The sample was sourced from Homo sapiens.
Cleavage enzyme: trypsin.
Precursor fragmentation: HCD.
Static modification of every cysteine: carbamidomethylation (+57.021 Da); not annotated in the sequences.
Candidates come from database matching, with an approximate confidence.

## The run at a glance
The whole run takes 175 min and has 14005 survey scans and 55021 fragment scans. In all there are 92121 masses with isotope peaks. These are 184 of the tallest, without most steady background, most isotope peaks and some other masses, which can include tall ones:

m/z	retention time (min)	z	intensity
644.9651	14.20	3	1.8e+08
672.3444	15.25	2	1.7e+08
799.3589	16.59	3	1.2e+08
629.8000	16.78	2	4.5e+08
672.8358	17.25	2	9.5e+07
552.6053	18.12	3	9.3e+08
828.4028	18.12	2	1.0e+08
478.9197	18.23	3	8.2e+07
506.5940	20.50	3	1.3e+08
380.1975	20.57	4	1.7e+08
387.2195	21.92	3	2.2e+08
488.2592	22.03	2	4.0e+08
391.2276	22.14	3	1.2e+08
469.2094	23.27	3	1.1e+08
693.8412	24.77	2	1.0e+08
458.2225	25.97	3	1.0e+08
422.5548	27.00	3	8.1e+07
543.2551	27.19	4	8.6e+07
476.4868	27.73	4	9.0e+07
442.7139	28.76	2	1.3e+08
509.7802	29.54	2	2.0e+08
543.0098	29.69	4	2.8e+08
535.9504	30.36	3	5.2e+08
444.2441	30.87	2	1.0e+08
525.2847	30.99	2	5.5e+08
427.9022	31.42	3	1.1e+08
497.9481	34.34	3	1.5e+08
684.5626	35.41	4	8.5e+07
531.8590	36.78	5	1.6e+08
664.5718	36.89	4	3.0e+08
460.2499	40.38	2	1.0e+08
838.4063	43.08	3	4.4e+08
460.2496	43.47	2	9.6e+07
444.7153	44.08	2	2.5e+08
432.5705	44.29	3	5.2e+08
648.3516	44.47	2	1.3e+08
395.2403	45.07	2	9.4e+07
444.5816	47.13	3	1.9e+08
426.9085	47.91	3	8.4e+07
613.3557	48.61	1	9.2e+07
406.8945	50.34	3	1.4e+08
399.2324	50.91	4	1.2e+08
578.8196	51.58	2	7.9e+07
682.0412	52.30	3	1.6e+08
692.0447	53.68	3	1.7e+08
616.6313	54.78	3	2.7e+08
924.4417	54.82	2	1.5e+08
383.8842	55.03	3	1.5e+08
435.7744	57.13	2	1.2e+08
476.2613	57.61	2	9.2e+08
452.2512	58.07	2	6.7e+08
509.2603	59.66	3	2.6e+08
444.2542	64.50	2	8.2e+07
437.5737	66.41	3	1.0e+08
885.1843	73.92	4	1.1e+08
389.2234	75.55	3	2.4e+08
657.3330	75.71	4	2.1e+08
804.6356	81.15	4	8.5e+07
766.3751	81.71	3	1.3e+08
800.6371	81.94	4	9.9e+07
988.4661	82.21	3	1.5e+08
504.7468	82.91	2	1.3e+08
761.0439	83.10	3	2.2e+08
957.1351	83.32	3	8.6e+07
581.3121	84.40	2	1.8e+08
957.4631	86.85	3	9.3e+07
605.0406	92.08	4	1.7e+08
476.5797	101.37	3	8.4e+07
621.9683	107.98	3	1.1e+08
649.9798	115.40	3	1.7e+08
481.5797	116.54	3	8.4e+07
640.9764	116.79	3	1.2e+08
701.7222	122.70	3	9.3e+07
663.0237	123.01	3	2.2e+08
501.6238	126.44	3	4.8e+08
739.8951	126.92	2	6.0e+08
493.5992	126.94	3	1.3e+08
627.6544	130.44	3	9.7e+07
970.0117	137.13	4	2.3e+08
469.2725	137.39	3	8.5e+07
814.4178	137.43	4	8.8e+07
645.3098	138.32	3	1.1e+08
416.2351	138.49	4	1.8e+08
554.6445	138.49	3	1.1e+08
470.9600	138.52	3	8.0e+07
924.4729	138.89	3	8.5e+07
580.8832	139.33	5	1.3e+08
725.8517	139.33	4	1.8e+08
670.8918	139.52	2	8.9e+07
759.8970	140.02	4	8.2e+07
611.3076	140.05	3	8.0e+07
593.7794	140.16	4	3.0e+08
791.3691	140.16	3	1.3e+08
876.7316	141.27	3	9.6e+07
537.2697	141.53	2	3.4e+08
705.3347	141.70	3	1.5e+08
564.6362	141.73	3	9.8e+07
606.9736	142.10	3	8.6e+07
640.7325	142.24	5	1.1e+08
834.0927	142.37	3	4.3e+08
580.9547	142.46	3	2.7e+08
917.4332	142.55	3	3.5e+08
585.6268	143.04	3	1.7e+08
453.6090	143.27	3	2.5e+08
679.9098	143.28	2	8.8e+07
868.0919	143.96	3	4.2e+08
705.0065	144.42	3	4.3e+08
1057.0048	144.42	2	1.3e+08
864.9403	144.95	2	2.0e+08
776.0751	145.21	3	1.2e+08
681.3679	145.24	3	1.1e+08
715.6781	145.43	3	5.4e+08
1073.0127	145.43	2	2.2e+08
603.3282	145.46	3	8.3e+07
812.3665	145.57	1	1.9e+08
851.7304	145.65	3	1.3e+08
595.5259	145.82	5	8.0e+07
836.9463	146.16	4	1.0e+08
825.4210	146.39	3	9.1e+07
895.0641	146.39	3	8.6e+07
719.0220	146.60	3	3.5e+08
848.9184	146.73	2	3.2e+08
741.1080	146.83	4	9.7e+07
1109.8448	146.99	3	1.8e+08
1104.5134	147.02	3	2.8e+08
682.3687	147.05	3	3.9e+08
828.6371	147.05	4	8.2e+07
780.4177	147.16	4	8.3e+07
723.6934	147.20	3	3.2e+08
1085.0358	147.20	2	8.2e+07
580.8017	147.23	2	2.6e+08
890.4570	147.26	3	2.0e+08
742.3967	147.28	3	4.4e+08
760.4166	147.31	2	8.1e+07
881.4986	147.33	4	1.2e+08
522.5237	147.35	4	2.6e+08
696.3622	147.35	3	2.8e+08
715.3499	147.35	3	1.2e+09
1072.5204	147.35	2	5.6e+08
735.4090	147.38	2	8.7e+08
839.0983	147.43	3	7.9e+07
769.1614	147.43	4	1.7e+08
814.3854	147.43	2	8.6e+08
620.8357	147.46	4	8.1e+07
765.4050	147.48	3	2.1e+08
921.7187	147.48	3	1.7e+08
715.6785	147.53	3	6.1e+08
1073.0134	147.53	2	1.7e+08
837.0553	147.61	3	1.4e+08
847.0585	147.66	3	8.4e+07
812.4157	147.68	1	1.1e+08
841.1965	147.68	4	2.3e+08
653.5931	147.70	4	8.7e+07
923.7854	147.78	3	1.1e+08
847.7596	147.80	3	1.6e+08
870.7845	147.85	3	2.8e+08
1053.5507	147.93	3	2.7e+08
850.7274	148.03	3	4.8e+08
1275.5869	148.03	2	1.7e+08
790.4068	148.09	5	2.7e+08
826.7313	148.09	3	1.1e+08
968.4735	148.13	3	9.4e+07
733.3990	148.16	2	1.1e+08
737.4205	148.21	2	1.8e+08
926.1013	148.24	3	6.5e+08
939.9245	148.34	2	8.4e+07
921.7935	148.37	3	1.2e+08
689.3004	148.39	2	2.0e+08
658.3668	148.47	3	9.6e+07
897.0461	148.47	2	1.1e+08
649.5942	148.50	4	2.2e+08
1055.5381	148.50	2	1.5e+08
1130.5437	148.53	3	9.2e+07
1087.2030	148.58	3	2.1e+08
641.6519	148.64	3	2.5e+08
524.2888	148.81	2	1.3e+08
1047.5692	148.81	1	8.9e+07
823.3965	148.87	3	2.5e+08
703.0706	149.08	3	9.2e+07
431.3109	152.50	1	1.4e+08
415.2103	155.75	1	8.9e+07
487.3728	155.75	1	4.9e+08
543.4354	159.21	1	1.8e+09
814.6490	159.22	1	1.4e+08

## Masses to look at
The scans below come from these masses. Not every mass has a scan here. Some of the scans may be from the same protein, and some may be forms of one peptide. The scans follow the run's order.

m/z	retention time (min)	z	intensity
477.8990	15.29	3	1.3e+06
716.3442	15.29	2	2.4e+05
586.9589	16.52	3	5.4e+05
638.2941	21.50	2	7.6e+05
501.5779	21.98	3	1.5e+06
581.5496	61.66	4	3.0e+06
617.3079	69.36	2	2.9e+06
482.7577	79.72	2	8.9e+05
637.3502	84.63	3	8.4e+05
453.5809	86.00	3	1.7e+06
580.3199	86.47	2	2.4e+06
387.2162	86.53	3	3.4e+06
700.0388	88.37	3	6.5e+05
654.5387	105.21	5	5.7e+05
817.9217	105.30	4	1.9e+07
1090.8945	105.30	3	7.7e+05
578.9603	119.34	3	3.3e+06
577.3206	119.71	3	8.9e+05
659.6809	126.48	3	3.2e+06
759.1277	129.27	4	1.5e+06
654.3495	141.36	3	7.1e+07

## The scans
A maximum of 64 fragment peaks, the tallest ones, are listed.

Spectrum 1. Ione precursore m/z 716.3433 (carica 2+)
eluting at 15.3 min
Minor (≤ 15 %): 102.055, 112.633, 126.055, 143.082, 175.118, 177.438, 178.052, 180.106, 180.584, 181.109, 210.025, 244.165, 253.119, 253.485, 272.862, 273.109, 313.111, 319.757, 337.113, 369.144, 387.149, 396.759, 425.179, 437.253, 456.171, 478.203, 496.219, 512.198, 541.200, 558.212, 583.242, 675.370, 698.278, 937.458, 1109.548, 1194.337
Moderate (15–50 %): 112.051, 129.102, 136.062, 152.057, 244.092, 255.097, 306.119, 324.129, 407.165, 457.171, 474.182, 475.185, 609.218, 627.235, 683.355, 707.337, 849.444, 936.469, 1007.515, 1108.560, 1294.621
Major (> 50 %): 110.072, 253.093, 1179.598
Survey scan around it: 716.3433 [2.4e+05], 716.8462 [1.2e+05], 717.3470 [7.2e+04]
Fragment matches:
imm H 110.072
int(AA) 143.082
y1 175.118
b2 253.093
b3-H2O 306.119
b3 324.129
b4-H2O 407.165
b4 425.179
b5-H2O 478.203
b5 496.219
b6 583.242
y7 675.370
prec-H2O^2+ 707.337
y9 849.444
y10 936.469
y11 1007.515
y12 1108.560
y13 1179.598
y14 1294.621
Best candidate: HDATASSSSAAATVR
Chance of being right: 0.99
Alternatives: -

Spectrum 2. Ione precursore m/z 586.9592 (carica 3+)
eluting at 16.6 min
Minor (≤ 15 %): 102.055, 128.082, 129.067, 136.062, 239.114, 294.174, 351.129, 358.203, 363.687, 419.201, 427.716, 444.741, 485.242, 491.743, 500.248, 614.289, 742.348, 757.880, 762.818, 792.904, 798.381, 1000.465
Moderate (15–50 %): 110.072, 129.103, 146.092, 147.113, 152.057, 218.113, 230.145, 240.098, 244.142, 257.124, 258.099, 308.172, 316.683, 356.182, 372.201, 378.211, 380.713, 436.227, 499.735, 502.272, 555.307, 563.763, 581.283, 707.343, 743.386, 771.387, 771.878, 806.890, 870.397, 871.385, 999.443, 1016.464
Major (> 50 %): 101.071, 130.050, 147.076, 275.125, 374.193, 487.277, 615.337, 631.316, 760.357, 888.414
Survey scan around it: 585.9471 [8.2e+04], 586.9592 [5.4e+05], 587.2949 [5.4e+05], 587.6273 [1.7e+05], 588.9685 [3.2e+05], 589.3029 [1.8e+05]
Fragment matches:
imm Q 101.071
imm E 102.055
imm H 110.072
y1-H2O 129.067
y1-NH3 130.050
y1 147.076
y2 218.113
b4^2+ 244.142
int(QQ) 257.124
b2 275.125
b5^2+ 308.172
b3-H2O 356.182
b6-NH3^2+ 363.687
b6^2+ 372.201
b3 374.193
b7-NH3^2+ 427.716
b7^2+ 436.227
y4-NH3 485.242
b4 487.277
b8-NH3^2+ 491.743
y8-H2O^2+ 499.735
y4 502.272
y9-H2O^2+ 563.763
prec-NH3^3+ 581.283
y5-NH3 614.289
b5 615.337
y5 631.316
b11^2+ 707.343
y6-H2O 742.348
b6 743.386
y6 760.357
b12^2+ 771.387
b13-NH3^2+ 798.381
b13^2+ 806.890
y7-H2O 870.397
y7-NH3 871.385
y7 888.414
y8-NH3 999.443
y8 1016.464
Best candidate: HHVLQQQQEERQAQ
Chance of being right: 0.99
Alternatives: -

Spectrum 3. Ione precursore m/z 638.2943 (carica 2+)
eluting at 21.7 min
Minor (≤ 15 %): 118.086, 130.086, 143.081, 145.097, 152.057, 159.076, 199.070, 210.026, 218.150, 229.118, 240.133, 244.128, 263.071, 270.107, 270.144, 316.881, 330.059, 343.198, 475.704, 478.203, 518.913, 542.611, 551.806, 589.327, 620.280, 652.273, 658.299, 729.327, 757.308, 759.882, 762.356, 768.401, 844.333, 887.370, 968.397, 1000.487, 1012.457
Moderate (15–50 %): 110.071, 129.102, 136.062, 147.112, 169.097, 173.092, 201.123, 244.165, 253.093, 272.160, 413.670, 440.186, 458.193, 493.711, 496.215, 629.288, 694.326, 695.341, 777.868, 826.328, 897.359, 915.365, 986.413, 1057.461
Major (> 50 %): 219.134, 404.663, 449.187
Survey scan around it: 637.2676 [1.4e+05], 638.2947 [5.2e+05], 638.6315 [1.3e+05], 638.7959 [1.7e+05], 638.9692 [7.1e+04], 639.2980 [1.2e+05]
Fragment matches:
imm H 110.071
y1 118.086
int(AA) 143.081
int(AT-CO) 145.097
int(AS) 159.076
int(AT) 173.092
y2-H2O 201.123
y2 219.134
int(ATA) 244.128
b2 253.093
y3-H2O 272.160
y4-H2O 343.198
b9-H2O^2+ 413.670
b10-H2O^2+ 449.187
b10^2+ 458.193
b5-H2O 478.203
b11^2+ 493.711
b5 496.215
prec-H2O^2+ 629.288
b7-H2O 652.273
b8 757.308
y9-H2O 762.356
b9-H2O 826.328
b9 844.333
b10-H2O 897.359
b10 915.365
b11-H2O 968.397
b11 986.413
b12 1057.461
Best candidate: HDATASSSSAAATV
Chance of being right: 0.99
Alternatives: -

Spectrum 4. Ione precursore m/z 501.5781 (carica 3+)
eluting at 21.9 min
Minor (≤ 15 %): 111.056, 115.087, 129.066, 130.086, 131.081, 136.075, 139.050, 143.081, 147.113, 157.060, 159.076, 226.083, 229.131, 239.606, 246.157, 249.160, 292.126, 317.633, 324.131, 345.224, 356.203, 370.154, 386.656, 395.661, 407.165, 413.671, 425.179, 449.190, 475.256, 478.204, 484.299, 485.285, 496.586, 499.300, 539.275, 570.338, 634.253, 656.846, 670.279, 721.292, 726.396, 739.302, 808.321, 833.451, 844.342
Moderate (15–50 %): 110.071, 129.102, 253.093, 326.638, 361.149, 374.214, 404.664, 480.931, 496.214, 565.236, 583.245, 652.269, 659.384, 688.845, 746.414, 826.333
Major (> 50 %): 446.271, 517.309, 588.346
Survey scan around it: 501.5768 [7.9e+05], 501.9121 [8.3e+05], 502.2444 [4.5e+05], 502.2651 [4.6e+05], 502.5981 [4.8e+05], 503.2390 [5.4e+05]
Relative to scan 1, this peptide measures about 71.04 Da heavier. The peaks in common include scan 1's b2, b3, b4, b5 and b6. Moved by the same mass: that scan's y1 to 246.157 (y2 here), y7 to 746.414 (y8 here).
Fragment matches:
imm H 110.071
int(AA-CO) 115.087
int(AS-CO) 131.081
int(AA) 143.081
int(AS) 159.076
y2-NH3 229.131
b5-H2O^2+ 239.606
y2 246.157
b2 253.093
b6^2+ 292.126
b3 324.131
b7-H2O^2+ 326.638
y3 345.224
b8-H2O^2+ 370.154
b4-H2O 407.165
b9-H2O^2+ 413.671
b4 425.179
y4 446.271
b10-H2O^2+ 449.190
b5-H2O 478.204
b5 496.214
y5-H2O 499.300
y5 517.309
b6-H2O 565.236
y6-H2O 570.338
b6 583.245
y6 588.346
b7-H2O 652.269
y7 659.384
b7 670.279
b8-H2O 739.302
y8 746.414
b9-H2O 826.333
y9 833.451
b9 844.342
Best candidate: HDATASSSSAAATVRA
Chance of being right: 0.99
Alternatives: -

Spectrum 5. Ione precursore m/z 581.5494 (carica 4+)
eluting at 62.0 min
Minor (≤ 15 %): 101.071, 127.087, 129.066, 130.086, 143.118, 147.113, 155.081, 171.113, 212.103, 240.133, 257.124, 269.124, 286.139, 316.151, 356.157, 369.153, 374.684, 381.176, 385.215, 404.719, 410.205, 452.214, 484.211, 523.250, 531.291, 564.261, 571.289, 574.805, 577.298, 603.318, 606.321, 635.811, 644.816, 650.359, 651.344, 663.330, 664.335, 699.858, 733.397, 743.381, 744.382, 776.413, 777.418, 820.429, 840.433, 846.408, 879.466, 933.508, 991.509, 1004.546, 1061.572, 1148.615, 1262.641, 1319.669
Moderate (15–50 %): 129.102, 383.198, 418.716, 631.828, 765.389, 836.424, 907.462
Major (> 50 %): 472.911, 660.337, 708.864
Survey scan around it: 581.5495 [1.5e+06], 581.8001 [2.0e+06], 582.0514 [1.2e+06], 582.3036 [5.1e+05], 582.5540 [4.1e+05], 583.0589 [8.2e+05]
Fragment matches:
a2 101.071
int(PG-CO) 127.087
b2 129.066
y1-H2O 129.102
y1-NH3 130.086
y1 147.113
int(PG) 155.081
int(PGG) 212.103
int(AAP) 240.133
b3 257.124
int(PGGG) 269.124
int(PGGGS) 356.157
b8-NH3^2+ 374.684
int(PPAD) 381.176
b8^2+ 383.198
b4 385.215
b9-NH3^2+ 410.205
b9^2+ 418.716
int(PPADA) 452.214
y15^3+ 472.911
int(PPADAA) 523.250
y10^2+ 531.291
y11^2+ 574.805
y5 577.298
y12^2+ 603.318
y13^2+ 631.828
b7 650.359
y14^2+ 660.337
y15-H2O^2+ 699.858
y15^2+ 708.864
y6 733.397
b18-H2O^2+ 743.381
y16^2+ 744.382
b8 765.389
y7 820.429
b9 836.424
a10 879.466
b10 907.462
y8 933.508
y9 1004.546
y10 1061.572
y13 1262.641
y14 1319.669
Best candidate: AGQKPPADAAPGGGSGALSRPGFEK
Chance of being right: 0.99
Alternatives: -

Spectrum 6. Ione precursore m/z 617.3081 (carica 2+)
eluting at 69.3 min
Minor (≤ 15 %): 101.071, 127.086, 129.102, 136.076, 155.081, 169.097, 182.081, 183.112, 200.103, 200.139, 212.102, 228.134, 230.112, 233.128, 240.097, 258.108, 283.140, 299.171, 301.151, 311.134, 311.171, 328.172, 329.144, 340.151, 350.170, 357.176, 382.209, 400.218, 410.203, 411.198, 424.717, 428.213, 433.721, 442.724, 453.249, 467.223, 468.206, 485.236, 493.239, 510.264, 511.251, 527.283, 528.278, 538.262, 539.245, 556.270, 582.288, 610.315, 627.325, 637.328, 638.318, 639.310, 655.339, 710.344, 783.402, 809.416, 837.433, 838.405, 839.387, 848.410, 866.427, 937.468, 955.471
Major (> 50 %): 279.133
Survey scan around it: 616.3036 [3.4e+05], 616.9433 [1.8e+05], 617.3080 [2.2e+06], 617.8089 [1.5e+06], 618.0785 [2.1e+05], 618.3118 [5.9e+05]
Fragment matches:
a1 101.071
imm Y 136.076
int(AP) 169.097
y1 182.081
int(QA) 200.103
a2 200.139
int(QT-H2O) 212.102
b2 228.134
int(QT) 230.112
int(EQ-H2O) 240.097
int(EQ) 258.108
y2 279.133
int(QTA-H2O) 283.140
int(QAV) 299.171
int(QTA) 301.151
int(EQA-H2O) 311.134
int(EQA) 329.144
b3-NH3 340.151
y3 350.170
b3 357.176
int(AVQT) 400.218
int(VEQA) 428.213
b4-H2O 467.223
b4-NH3 468.206
b4 485.236
a5 528.278
b5-H2O 538.262
b5-NH3 539.245
b5 556.270
b6-H2O 637.328
b6-NH3 638.318
b6 655.339
b7 783.402
b8-H2O 866.427
b9-H2O 937.468
Best candidate: QVEQAVQTAPY
Chance of being right: 0.99
Alternatives: -

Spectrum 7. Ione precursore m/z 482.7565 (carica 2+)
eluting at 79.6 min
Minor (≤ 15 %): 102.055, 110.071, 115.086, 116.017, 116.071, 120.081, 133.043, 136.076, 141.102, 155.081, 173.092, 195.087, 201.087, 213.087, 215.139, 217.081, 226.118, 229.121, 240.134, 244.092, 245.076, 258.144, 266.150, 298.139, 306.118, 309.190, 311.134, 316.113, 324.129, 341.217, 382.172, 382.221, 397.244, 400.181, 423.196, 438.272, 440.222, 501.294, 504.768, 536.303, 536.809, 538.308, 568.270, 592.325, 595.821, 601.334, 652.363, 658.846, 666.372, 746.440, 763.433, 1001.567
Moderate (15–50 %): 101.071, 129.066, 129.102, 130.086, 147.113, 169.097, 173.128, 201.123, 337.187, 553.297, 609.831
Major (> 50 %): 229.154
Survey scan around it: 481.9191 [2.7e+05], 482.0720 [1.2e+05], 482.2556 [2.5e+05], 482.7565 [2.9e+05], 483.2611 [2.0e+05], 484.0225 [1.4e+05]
Fragment matches:
a1 102.055
a2 173.092
b2 201.087
int(GAP) 226.118
y2 229.154
int(APA) 240.134
int(PAP) 266.150
b4-H2O 311.134
int(APAP) 337.187
b5-H2O 382.172
y4 397.244
b5 400.181
b7 568.270
Best candidate: EAAGAPAPAPL
Chance of being right: 0.65
Alternatives: -

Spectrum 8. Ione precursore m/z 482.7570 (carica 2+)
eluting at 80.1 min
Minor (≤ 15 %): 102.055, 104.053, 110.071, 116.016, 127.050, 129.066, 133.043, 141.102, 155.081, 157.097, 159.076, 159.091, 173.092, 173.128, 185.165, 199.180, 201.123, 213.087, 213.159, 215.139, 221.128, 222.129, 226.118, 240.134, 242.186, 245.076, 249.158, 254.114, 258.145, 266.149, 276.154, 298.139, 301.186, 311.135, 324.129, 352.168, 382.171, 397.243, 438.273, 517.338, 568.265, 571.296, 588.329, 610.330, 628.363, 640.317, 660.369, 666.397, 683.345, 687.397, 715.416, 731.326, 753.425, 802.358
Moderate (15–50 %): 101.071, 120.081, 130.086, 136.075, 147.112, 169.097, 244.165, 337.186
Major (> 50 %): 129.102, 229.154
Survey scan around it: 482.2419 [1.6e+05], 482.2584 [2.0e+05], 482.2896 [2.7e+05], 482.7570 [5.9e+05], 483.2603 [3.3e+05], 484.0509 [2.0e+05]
Fragment matches:
a1 102.055
a2 173.092
int(GAP) 226.118
y2 229.154
int(APA) 240.134
b3-H2O 254.114
int(PAP) 266.149
b4-H2O 311.135
int(APAP) 337.186
b5-H2O 382.171
y4 397.243
b7 568.265
Best candidate: EAAGAPAPAPL
Chance of being right: 0.50
Alternatives: -

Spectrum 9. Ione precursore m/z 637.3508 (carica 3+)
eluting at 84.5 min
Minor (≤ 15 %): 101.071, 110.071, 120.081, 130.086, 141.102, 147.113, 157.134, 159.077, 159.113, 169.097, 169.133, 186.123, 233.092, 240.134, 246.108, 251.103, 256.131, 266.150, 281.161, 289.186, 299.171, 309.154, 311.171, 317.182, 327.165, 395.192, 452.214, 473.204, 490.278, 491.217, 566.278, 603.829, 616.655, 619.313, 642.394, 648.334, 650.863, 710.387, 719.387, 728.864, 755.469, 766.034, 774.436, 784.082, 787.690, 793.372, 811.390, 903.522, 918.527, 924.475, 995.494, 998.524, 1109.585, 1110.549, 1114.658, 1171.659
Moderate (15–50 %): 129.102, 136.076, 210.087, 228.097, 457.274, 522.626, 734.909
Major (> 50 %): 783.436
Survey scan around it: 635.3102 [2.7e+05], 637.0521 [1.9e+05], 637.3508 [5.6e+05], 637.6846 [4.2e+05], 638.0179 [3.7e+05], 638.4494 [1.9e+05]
Fragment matches:
y1-H2O 129.102
y1-NH3 130.086
imm Y 136.076
int(PA-CO) 141.102
y1 147.113
b2 159.077
int(PA) 169.097
int(GK) 186.123
b3-H2O 228.097
int(PAA) 240.134
b3 246.108
int(PPA) 266.150
y3 289.186
int(PAAA) 311.171
b4-H2O 327.165
int(PPAE) 395.192
int(PPAEG) 452.214
y5 457.274
y7 642.394
y13^2+ 650.863
y15^2+ 734.909
y8 755.469
y16-H2O^2+ 774.436
y16^2+ 783.436
y9 918.527
y11 1114.658
Best candidate: ASSVPPAEGPVYLGKPAAAK
Chance of being right: 0.99
Alternatives: -

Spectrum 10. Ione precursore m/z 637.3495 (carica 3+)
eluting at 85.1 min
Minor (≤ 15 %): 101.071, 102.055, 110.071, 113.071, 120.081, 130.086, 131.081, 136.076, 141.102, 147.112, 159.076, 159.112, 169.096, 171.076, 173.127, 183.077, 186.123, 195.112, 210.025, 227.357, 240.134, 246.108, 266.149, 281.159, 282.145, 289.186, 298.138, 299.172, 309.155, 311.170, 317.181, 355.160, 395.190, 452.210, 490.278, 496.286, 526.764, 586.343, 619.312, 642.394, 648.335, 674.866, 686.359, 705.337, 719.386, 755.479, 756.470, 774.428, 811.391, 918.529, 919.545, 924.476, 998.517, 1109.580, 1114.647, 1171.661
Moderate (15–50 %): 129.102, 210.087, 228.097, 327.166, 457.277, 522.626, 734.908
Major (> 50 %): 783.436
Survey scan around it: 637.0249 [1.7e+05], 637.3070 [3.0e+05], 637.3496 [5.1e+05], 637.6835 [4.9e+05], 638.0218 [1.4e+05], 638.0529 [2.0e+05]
The same precursor as scan 9. Shared peaks include scan 9's y3, y5, y7, y8, y9, y11, y15^2+ and y16^2+.
Fragment matches:
imm E 102.055
y1-H2O 129.102
y1-NH3 130.086
a2 131.081
imm Y 136.076
int(PA-CO) 141.102
y1 147.112
b2 159.076
int(PA) 169.096
int(GK) 186.123
int(PP) 195.112
b3-H2O 228.097
int(PAA) 240.134
b3 246.108
int(PPA) 266.149
y3 289.186
int(PAE) 298.138
int(PAAA) 311.170
b4-H2O 327.166
int(PAEG) 355.160
int(PPAE) 395.190
int(PPAEG) 452.210
y5 457.277
y12^2+ 586.343
y7 642.394
y15^2+ 734.908
y8 755.479
y16-H2O^2+ 774.428
y16^2+ 783.436
y9 918.529
y11 1114.647
Best candidate: ASSVPPAEGPVYLGKPAAAK
Chance of being right: 0.99
Alternatives: -

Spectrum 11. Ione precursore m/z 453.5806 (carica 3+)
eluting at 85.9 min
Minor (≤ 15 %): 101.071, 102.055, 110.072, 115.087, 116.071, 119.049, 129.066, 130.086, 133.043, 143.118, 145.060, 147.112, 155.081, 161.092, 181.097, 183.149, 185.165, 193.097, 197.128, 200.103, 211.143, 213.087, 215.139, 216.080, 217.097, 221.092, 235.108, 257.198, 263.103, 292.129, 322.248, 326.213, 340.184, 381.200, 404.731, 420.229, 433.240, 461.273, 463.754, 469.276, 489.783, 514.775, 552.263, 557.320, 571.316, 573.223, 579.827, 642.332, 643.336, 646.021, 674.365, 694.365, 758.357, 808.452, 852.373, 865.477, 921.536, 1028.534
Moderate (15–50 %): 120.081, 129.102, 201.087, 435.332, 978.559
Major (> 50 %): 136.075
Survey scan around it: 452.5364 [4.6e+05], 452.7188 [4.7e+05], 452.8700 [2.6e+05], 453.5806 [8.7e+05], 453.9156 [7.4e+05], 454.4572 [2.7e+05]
Fragment matches:
imm Q 101.071
imm E 102.055
b2^2+ 129.102
imm Y 136.075
int(PL-CO) 183.149
int(GY-CO) 193.097
y2-H2O 200.103
y2-NH3 201.087
int(PL) 211.143
int(PD) 213.087
int(GY) 221.092
b2 257.198
int(YQ) 292.129
int(PLE) 340.184
b7^2+ 404.731
b8^2+ 461.273
b4 469.276
b9^2+ 489.783
int(PDPLE) 552.263
b10^2+ 571.316
b7 808.452
b8 921.536
b9 978.559
Best candidate: KKPDPLEIGYQA
Chance of being right: 0.98
Alternatives: -

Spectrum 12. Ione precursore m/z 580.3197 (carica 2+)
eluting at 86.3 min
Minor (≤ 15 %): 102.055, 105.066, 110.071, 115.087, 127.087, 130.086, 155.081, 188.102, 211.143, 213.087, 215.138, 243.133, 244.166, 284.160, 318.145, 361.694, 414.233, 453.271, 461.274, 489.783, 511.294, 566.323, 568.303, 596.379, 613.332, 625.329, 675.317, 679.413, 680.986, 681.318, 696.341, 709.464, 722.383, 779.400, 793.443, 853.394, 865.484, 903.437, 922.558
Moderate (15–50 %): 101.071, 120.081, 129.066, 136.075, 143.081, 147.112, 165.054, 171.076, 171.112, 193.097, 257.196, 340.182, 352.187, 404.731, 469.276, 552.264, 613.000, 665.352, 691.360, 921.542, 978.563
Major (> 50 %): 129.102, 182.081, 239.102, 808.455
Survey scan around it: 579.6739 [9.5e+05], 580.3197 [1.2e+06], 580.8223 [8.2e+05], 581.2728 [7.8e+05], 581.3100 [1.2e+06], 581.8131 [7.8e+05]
Relative to scan 11, the neutral mass is about 199.10 Da lighter. Shared peaks include that scan's b2, b4, b7, b7^2+, b8, b8^2+, b9 and b9^2+.
Fragment matches:
imm E 102.055
imm Y 136.075
int(IG) 171.112
y1 182.081
int(PL) 211.143
int(PD) 213.087
int(LE-CO) 215.138
y2 239.102
int(LE) 243.133
b2 257.196
y3 352.187
b7^2+ 404.731
int(PLEI) 453.271
b8^2+ 461.274
b4 469.276
b9^2+ 489.783
int(PDPLE) 552.264
b5 566.323
int(PDPLEI) 665.352
b6 679.413
y6 691.360
b7 808.455
y8 903.437
b8 921.542
b9 978.563
Best candidate: KKPDPLEIGY
Chance of being right: 0.99
Alternatives: -

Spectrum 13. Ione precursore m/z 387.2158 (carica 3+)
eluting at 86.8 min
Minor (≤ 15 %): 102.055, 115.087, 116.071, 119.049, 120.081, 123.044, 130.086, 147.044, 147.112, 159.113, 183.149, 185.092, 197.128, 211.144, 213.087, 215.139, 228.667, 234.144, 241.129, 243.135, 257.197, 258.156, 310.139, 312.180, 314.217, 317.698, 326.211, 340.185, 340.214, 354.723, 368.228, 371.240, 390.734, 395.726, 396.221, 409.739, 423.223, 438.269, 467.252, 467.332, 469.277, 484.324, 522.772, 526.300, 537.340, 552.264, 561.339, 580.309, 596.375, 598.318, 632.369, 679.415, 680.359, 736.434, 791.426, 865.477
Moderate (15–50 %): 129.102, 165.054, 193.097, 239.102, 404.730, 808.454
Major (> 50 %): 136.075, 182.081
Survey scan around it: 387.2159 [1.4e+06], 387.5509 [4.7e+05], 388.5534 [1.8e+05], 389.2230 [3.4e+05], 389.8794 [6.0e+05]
Same neutral mass as scan 12, at another charge and at about the same time. Recurring here: scan 12's b2, b4, b6, b7, b7^2+, y1 and y2.
Fragment matches:
imm E 102.055
b2^2+ 129.102
imm Y 136.075
y1 182.081
int(PL-CO) 183.149
int(PD-CO) 185.092
int(PL) 211.144
int(PD) 213.087
int(LE-CO) 215.139
y2 239.102
int(LE) 243.135
b2 257.197
int(PDP) 310.139
int(PLE) 340.185
b6^2+ 340.214
b7-H2O^2+ 395.726
b7-NH3^2+ 396.221
b7^2+ 404.730
int(PDPL) 423.223
b4 469.277
int(PDPLE) 552.264
b6 679.415
b7-NH3 791.426
b7 808.454
Best candidate: KKPDPLEIGY
Chance of being right: 0.99
Alternatives: -

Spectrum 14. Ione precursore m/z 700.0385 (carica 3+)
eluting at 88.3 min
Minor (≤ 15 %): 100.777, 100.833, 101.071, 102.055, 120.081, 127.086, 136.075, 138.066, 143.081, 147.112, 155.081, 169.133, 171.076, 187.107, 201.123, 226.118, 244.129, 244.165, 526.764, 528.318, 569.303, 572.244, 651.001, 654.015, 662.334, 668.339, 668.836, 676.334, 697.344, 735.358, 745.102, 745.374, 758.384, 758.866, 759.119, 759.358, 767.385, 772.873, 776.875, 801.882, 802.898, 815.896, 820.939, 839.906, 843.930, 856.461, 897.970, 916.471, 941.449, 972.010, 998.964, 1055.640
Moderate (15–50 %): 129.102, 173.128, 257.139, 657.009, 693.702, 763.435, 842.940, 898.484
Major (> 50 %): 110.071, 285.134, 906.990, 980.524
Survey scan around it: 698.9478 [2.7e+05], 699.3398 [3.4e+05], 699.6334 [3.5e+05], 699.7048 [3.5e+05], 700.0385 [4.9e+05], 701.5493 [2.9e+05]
Fragment matches:
imm Q 101.071
imm H 110.071
imm F 120.081
y1-H2O 129.102
y1 147.112
a2 257.139
b2 285.134
b5 572.244
y17^3+ 654.015
prec-H2O^3+ 693.702
y13^2+ 763.435
y14^2+ 820.939
y15^2+ 856.461
y16-NH3^2+ 898.484
y16^2+ 906.990
y17-NH3^2+ 972.010
y17^2+ 980.524
Best candidate: HFTADSALRQQTLPRPMK isolated at M+1
Chance of being right: 0.90
Alternatives: -

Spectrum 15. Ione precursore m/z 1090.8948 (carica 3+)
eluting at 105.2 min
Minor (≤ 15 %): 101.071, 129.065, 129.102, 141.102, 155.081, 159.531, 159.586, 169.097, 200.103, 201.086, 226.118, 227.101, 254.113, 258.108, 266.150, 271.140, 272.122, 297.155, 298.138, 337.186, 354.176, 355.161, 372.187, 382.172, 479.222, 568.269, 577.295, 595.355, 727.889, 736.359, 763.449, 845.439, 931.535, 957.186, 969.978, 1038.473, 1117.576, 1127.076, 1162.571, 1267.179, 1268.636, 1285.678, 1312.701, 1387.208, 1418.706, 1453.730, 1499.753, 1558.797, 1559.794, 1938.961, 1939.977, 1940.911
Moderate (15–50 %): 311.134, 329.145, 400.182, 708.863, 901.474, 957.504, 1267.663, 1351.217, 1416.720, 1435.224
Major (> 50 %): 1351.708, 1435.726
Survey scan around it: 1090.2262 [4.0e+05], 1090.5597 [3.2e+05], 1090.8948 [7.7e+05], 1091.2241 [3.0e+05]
Fragment matches:
int(AG-CO) 101.071
int(AG) 129.065
y1-H2O 129.102
int(AP-CO) 141.102
int(PG) 155.081
int(AP) 169.097
int(AAG) 200.103
b2 201.086
int(GAP) 226.118
b3-H2O 254.113
int(AGQ(+0.98)) 258.108
int(PAP) 266.150
int(AAGA) 271.140
b3 272.122
int(AGAP) 297.155
b4-H2O 311.134
b4 329.145
int(APAP) 337.186
int(PADA) 355.161
a5 372.187
b5-H2O 382.172
b5 400.182
b6-H2O 479.222
b7 568.269
y5 577.295
y15^2+ 708.863
b9 736.359
y21^2+ 969.978
y24^2+ 1127.076
y25^2+ 1162.571
y27^2+ 1267.663
y29^2+ 1351.708
y30^2+ 1387.208
y15 1416.720
y31^2+ 1435.726
y33^2+ 1499.753
y17 1558.797
y17 isotope 1559.794
y21 1938.961
y21 isotope 1939.977
Best candidate: EAAGAPAPAPLAGQ(+0.98)KPPADAAPGGGSGALSRPGFEK isolated at M+1
Chance of being right: 0.90
Alternatives: -

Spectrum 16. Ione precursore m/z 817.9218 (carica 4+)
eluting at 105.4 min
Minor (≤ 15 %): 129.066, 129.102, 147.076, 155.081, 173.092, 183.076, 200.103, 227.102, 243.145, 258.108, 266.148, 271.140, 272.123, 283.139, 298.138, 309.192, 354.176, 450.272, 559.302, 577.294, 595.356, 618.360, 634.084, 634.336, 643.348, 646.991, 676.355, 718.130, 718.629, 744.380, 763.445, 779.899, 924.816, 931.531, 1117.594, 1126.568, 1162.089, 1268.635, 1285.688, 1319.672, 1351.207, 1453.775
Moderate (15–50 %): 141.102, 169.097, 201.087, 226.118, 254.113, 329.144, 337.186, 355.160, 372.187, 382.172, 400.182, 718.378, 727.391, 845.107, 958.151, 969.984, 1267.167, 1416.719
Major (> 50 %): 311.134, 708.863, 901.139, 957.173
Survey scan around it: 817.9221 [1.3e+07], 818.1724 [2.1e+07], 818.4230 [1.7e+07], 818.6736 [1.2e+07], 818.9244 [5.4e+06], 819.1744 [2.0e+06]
Compared with scan 5, the neutral mass is about 945.49 Da heavier. The peaks in common include that scan's y5, y14, y15^2+ and y16^2+.
Fragment matches:
int(AG) 129.066
y1-H2O 129.102
int(AP-CO) 141.102
int(PG) 155.081
int(AP) 169.097
a2 173.092
b2-H2O 183.076
int(AAG) 200.103
b2 201.087
int(GAP) 226.118
b3-H2O 254.113
int(ADA) 258.108
int(PAP) 266.148
int(AAGA) 271.140
b3 272.123
int(APGG) 283.139
b4-H2O 311.134
b4 329.144
int(APAP) 337.186
int(PADA) 355.160
a5 372.187
b5-H2O 382.172
b5 400.182
int(PAPLA) 450.272
y5 577.294
int(PLAGQK) 595.356
y21^3+ 646.991
y15^2+ 708.863
y16^2+ 744.380
y17^2+ 779.899
y27^3+ 845.107
y29^3+ 901.139
y30^3+ 924.816
y31^3+ 957.173
y21^2+ 969.984
y24^2+ 1126.568
y25^2+ 1162.089
y27^2+ 1267.167
b30^2+ 1268.635
y14 1319.672
y29^2+ 1351.207
y15 1416.719
Best candidate: EAAGAPAPAPLAGQKPPADAAPGGGSGALSRPGFEK
Chance of being right: 0.90
Alternatives: -

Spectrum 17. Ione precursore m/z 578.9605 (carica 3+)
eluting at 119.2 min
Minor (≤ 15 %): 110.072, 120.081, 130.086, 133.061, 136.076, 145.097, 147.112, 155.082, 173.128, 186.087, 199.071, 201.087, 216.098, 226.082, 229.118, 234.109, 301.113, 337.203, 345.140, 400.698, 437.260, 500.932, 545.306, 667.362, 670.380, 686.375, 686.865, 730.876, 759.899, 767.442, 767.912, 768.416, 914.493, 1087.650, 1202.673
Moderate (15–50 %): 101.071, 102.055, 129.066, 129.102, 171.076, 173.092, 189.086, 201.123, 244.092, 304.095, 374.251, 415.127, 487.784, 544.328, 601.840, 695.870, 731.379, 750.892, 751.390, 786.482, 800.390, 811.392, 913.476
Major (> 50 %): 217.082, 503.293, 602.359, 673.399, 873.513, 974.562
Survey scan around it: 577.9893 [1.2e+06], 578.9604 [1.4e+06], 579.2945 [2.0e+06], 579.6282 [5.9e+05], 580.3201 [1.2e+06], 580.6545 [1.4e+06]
Fragment matches:
imm Q 101.071
imm E 102.055
y1-H2O 129.102
y1-NH3 130.086
y1 147.112
int(EA-CO) 173.092
int(SL-CO) 173.128
int(QG) 186.087
a2 189.086
b2-H2O 199.071
int(EA) 201.087
int(SL) 201.123
int(DQ-CO) 216.098
b2 217.082
int(DL) 229.118
int(DQ) 244.092
int(DQG) 301.113
int(GMD) 304.095
y6^2+ 337.203
b3 345.140
y3 374.251
y8^2+ 437.260
y9^2+ 487.784
y4 503.293
y10^2+ 544.328
y11^2+ 601.840
y5 602.359
y12^2+ 667.362
y6 673.399
y13-H2O^2+ 686.865
y13^2+ 695.870
y14-H2O^2+ 750.892
y14-NH3^2+ 751.390
y14^2+ 759.899
y7 786.482
y8 873.513
y9 974.562
y10 1087.650
y11 1202.673
Best candidate: TDQGMDLTSLAVEARK
Chance of being right: 0.99
Alternatives: -

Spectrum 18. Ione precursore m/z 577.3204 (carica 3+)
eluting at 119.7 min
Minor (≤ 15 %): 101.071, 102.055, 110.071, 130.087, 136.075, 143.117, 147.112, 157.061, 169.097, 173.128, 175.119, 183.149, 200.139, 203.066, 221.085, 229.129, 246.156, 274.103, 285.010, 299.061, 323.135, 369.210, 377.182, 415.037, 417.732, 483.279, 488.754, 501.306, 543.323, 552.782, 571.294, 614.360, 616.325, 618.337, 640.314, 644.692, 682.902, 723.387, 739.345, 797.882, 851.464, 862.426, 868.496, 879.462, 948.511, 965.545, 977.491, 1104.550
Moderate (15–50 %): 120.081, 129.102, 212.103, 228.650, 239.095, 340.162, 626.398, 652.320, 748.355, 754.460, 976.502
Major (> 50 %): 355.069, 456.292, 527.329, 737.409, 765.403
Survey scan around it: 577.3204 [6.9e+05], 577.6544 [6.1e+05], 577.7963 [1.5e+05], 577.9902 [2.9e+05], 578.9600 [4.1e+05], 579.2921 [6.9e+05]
Fragment matches:
imm Q 101.071
imm F 120.081
imm Y 136.075
int(AP) 169.097
y1 175.119
int(PN) 212.103
y4^2+ 228.650
y2-NH3 229.129
y2 246.156
int(PNQ) 340.162
y4 456.292
y9^2+ 483.279
b8^2+ 488.754
y5 527.329
b9^2+ 552.782
y6 626.398
b5 652.320
a6 737.409
y7 754.460
b6 765.403
y8 868.496
y9 965.545
b8 976.502
b9 1104.550
Best candidate: FARYNLPNQVAPLAR
Chance of being right: 0.99
Alternatives: -

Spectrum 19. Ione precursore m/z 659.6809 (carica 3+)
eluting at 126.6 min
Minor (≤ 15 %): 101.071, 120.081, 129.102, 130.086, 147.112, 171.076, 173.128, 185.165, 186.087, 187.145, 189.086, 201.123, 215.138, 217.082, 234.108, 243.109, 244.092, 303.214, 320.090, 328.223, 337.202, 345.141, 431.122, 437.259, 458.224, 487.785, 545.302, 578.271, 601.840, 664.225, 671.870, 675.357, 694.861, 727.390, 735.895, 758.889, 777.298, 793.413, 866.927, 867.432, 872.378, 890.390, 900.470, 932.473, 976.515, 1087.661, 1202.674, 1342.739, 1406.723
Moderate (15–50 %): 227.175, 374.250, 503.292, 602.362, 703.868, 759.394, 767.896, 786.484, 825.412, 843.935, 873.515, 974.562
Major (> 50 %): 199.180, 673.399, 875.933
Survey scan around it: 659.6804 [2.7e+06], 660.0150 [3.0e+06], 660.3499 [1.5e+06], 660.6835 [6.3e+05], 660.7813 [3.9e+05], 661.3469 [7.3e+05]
Against scan 17, the neutral mass is about 242.16 Da heavier. Shared peaks include scan 17's y6^2+, y7, y8, y8^2+, y9, y9^2+, y11 and y11^2+.
Fragment matches:
imm Q 101.071
y1-H2O 129.102
y1-NH3 130.086
y1 147.112
int(TS-H2O) 171.076
int(SL-CO) 173.128
int(QG) 186.087
int(LT-CO) 187.145
int(TS) 189.086
a2 199.180
int(SL) 201.123
int(LT) 215.138
int(TD) 217.082
b2 227.175
int(DQ) 244.092
y2 303.214
int(GM(+15.99)D) 320.090
b3 328.223
y6^2+ 337.202
int(TDQ) 345.141
y3 374.250
y8^2+ 437.259
int(LTDQ) 458.224
y9^2+ 487.785
y4 503.292
y11^2+ 601.840
y5 602.362
y13-CH4SO^2+ 671.870
y6 673.399
y12^2+ 675.357
y13-H2O^2+ 694.861
y13^2+ 703.868
y14-CH4SO^2+ 735.895
y14-H2O^2+ 758.889
y14^2+ 767.896
y7 786.484
y15-CH4SO^2+ 793.413
y15^2+ 825.412
y16-CH4SO^2+ 843.935
y16-H2O^2+ 866.927
y16-H2O^2+ isotope 867.432
b8-H2O 872.378
y8 873.515
y16^2+ 875.933
b8 890.390
y17^2+ 932.473
y9 974.562
y11 1202.674
y13-CH4SO 1342.739
y13 1406.723
Best candidate: ILTDQGM(+15.99)DLTSLAVEARK
Chance of being right: 0.99
Alternatives: -

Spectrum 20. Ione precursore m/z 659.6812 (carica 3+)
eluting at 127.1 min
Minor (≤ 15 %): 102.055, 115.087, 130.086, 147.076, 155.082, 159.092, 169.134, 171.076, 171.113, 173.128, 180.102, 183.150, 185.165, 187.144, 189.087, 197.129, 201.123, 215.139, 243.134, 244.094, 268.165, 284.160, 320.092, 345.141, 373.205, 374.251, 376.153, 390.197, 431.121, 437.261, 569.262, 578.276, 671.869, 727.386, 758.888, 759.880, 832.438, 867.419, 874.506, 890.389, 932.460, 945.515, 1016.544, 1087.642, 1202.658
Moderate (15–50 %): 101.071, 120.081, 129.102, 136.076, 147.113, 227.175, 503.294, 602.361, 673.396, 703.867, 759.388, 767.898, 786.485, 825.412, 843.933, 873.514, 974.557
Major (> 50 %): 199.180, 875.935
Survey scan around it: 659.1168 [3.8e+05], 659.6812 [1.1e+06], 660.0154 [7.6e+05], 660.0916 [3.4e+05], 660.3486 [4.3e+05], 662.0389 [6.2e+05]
The same precursor as scan 19. Recurring here: scan 19's y7, y8, y8^2+, y9, y13^2+, y14^2+, y15^2+ and y16^2+.
Fragment matches:
imm Q 101.071
imm E 102.055
y1-H2O 129.102
y1-NH3 130.086
y1 147.113
int(TS-H2O) 171.076
int(AV) 171.113
int(SL-CO) 173.128
int(LT-CO) 187.144
int(TS) 189.087
int(LT-H2O) 197.129
a2 199.180
int(SL) 201.123
int(LT) 215.139
b2 227.175
int(DQ) 244.094
int(GM(+15.99)D) 320.092
int(TDQ) 345.141
int(TSLA) 373.205
y3 374.251
int(M(+15.99)DL) 376.153
y8^2+ 437.261
y4 503.294
y5 602.361
y13-CH4SO^2+ 671.869
y6 673.396
y13^2+ 703.867
y14-H2O^2+ 758.888
y14-NH3^2+ 759.388
y14^2+ 767.898
y7 786.485
y15^2+ 825.412
y16-CH4SO^2+ 843.933
y16-NH3^2+ 867.419
y8 873.514
y16^2+ 875.935
b8 890.389
y9 974.557
y10 1087.642
Best candidate: ILTDQGM(+15.99)DLTSLAVEARK
Chance of being right: 0.99
Alternatives: -

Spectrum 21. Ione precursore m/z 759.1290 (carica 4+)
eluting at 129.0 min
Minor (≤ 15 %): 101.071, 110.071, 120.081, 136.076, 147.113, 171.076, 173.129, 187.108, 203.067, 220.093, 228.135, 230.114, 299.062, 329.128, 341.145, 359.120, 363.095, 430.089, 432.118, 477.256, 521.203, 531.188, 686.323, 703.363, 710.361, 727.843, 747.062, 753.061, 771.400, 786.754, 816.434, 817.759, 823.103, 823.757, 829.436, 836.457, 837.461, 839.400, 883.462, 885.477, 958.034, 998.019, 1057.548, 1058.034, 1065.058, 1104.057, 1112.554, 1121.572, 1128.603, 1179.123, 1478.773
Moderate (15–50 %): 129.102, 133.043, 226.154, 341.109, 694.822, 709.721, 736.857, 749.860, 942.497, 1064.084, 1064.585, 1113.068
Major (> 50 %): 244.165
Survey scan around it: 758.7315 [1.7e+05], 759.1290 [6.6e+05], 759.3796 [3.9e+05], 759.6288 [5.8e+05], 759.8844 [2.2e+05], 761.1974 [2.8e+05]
Fragment matches:
imm Q 101.071
imm H 110.071
y1-H2O 129.102
imm C(cam) 133.043
y1 147.113
b2 203.067
y2-H2O 226.154
y2 244.165
int(PDQ) 341.145
b3 363.095
b4-H2O 432.118
y9^2+ 477.256
b5-H2O 531.188
y7 703.363
y20^3+ 709.721
y8 816.434
y16^2+ 837.461
y18^2+ 958.034
y20^2+ 1064.084
y20^2+ isotope 1064.585
y21^2+ 1128.603
y22^2+ 1179.123
Best candidate: SDCSVQTEPDQLPRVSPAIHITAATDPK
Chance of being right: 0.90
Alternatives: -

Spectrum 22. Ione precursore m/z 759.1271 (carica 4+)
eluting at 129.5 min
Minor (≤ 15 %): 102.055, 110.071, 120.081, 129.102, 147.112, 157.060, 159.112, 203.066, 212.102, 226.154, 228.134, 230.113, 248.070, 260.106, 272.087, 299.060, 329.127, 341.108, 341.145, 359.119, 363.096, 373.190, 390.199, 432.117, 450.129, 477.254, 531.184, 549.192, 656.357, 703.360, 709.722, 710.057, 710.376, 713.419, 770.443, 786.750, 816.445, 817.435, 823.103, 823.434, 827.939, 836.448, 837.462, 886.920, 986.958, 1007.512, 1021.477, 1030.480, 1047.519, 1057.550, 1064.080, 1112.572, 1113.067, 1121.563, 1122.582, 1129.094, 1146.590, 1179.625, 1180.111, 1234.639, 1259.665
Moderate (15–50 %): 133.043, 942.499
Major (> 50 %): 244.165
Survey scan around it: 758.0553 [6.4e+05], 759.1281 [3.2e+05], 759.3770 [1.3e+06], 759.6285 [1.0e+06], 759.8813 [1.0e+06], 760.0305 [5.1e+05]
Same precursor as scan 21. Recurring here: scan 21's y1, y2, y7, y8, y9^2+, y16^2+, y20^2+ and y20^3+.
Fragment matches:
imm E 102.055
imm H 110.071
y1-H2O 129.102
imm C(cam) 133.043
y1 147.112
b2 203.066
y2-H2O 226.154
y2 244.165
int(PDQ) 341.145
b3 363.096
b4-H2O 432.117
b4 450.129
y9^2+ 477.254
b5-H2O 531.184
b5 549.192
y7 703.360
y20^3+ 709.722
y20^3+ isotope 710.057
y8 816.445
y16^2+ 837.462
y20^2+ 1064.080
y23-NH3^2+ 1234.639
Best candidate: SDCSVQTEPDQLPRVSPAIHITAATDPK
Chance of being right: 0.90
Alternatives: -

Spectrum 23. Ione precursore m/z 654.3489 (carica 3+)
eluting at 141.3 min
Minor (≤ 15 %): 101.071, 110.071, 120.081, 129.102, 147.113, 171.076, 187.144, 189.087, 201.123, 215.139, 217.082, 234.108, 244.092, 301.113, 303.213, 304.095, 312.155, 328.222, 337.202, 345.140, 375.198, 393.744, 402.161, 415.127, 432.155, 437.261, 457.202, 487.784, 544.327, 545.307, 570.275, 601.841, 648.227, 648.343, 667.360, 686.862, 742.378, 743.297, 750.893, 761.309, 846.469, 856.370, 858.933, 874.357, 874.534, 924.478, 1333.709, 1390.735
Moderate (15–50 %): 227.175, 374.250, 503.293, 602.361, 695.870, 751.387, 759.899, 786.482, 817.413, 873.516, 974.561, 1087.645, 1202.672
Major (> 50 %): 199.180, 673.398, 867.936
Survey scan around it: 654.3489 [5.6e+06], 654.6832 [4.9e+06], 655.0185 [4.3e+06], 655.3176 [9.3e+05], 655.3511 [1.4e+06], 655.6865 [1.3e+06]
Compared with scan 19, the neutral mass is about 16.00 Da lighter. Recurring here: scan 19's y6^2+, y7, y8, y8^2+, y9, y9^2+, y11 and y11^2+. Moved by the same mass, divided by the ion's charge: that scan's y12^2+ to 667.360, y13 to 1390.735, y13^2+ to 695.870, y14^2+ to 759.899, y15^2+ to 817.413.
Fragment matches:
imm Q 101.071
y1-H2O 129.102
y1 147.113
int(TS-H2O) 171.076
int(LT-CO) 187.144
int(TS) 189.087
a2 199.180
int(SL) 201.123
int(LT) 215.139
int(TD) 217.082
b2 227.175
int(DQ) 244.092
int(DQG) 301.113
y2 303.213
int(GMD) 304.095
b3 328.222
y6^2+ 337.202
int(TDQ) 345.140
y3 374.250
y7^2+ 393.744
int(TDQG) 402.161
int(DQGM) 432.155
y8^2+ 437.261
y9^2+ 487.784
y4 503.293
y10^2+ 544.327
y11^2+ 601.841
y5 602.361
prec-H2O^3+ 648.343
y12^2+ 667.360
y6 673.398
y13-H2O^2+ 686.862
y13^2+ 695.870
y14-H2O^2+ 750.893
y14-NH3^2+ 751.387
y14^2+ 759.899
y7 786.482
y15^2+ 817.413
y16-H2O^2+ 858.933
y16^2+ 867.936
y8 873.516
y17^2+ 924.478
y9 974.561
y10 1087.645
y11 1202.672
y12 1333.709
y13 1390.735
Best candidate: ILTDQGMDLTSLAVEARK
Chance of being right: 0.99
Alternatives: -

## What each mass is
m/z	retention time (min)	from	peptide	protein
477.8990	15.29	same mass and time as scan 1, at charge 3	HDATASSSSAAATVR	BSN
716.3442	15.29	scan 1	HDATASSSSAAATVR	BSN
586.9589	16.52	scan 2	HHVLQQQQEERQAQ	BSN
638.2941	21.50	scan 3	HDATASSSSAAATV	BSN
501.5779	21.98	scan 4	HDATASSSSAAATVRA	BSN
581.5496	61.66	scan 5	AGQKPPADAAPGGGSGALSRPGFEK	BSN
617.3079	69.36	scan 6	QVEQAVQTAPY	BSN
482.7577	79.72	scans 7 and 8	EAAGAPAPAPL (uncertain)	BSN, if the peptide is right
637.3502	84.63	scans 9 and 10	ASSVPPAEGPVYLGKPAAAK	BSN
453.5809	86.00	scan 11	KKPDPLEIGYQA	BSN
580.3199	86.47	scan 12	KKPDPLEIGY	BSN
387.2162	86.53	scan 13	KKPDPLEIGY	BSN
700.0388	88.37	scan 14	HFTADSALRQQTLPRPMK isolated at M+1	BSN
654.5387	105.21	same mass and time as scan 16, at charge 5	EAAGAPAPAPLAGQKPPADAAPGGGSGALSRPGFEK	BSN
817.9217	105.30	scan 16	EAAGAPAPAPLAGQKPPADAAPGGGSGALSRPGFEK	BSN
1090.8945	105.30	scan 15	EAAGAPAPAPLAGQ(+0.98)KPPADAAPGGGSGALSRPGFEK isolated at M+1	BSN
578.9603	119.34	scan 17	TDQGMDLTSLAVEARK	BSN
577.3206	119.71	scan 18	FARYNLPNQVAPLAR	BSN
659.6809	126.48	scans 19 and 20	ILTDQGM(+15.99)DLTSLAVEARK	BSN
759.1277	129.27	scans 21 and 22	SDCSVQTEPDQLPRVSPAIHITAATDPK	BSN
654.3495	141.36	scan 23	ILTDQGMDLTSLAVEARK	BSN

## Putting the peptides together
- Scans 1, 2, 3, 4, 5, 6, 9, 10, 11, 12, 13, 14, 15, 16, 17, 18, 19, 20, 21, 22 and 23: 15 peptides of Protein bassoon (BSN, Q9UPA5). These scans cover residues 1678-1695, 1776-1786, 1799-1813, 2270-2289, 2321-2356, 2424-2437, 2645-2660, 2670-2697, 2761-2772 and 2827-2844 of its 3926 residues. Scans 7 and 8 may belong here too.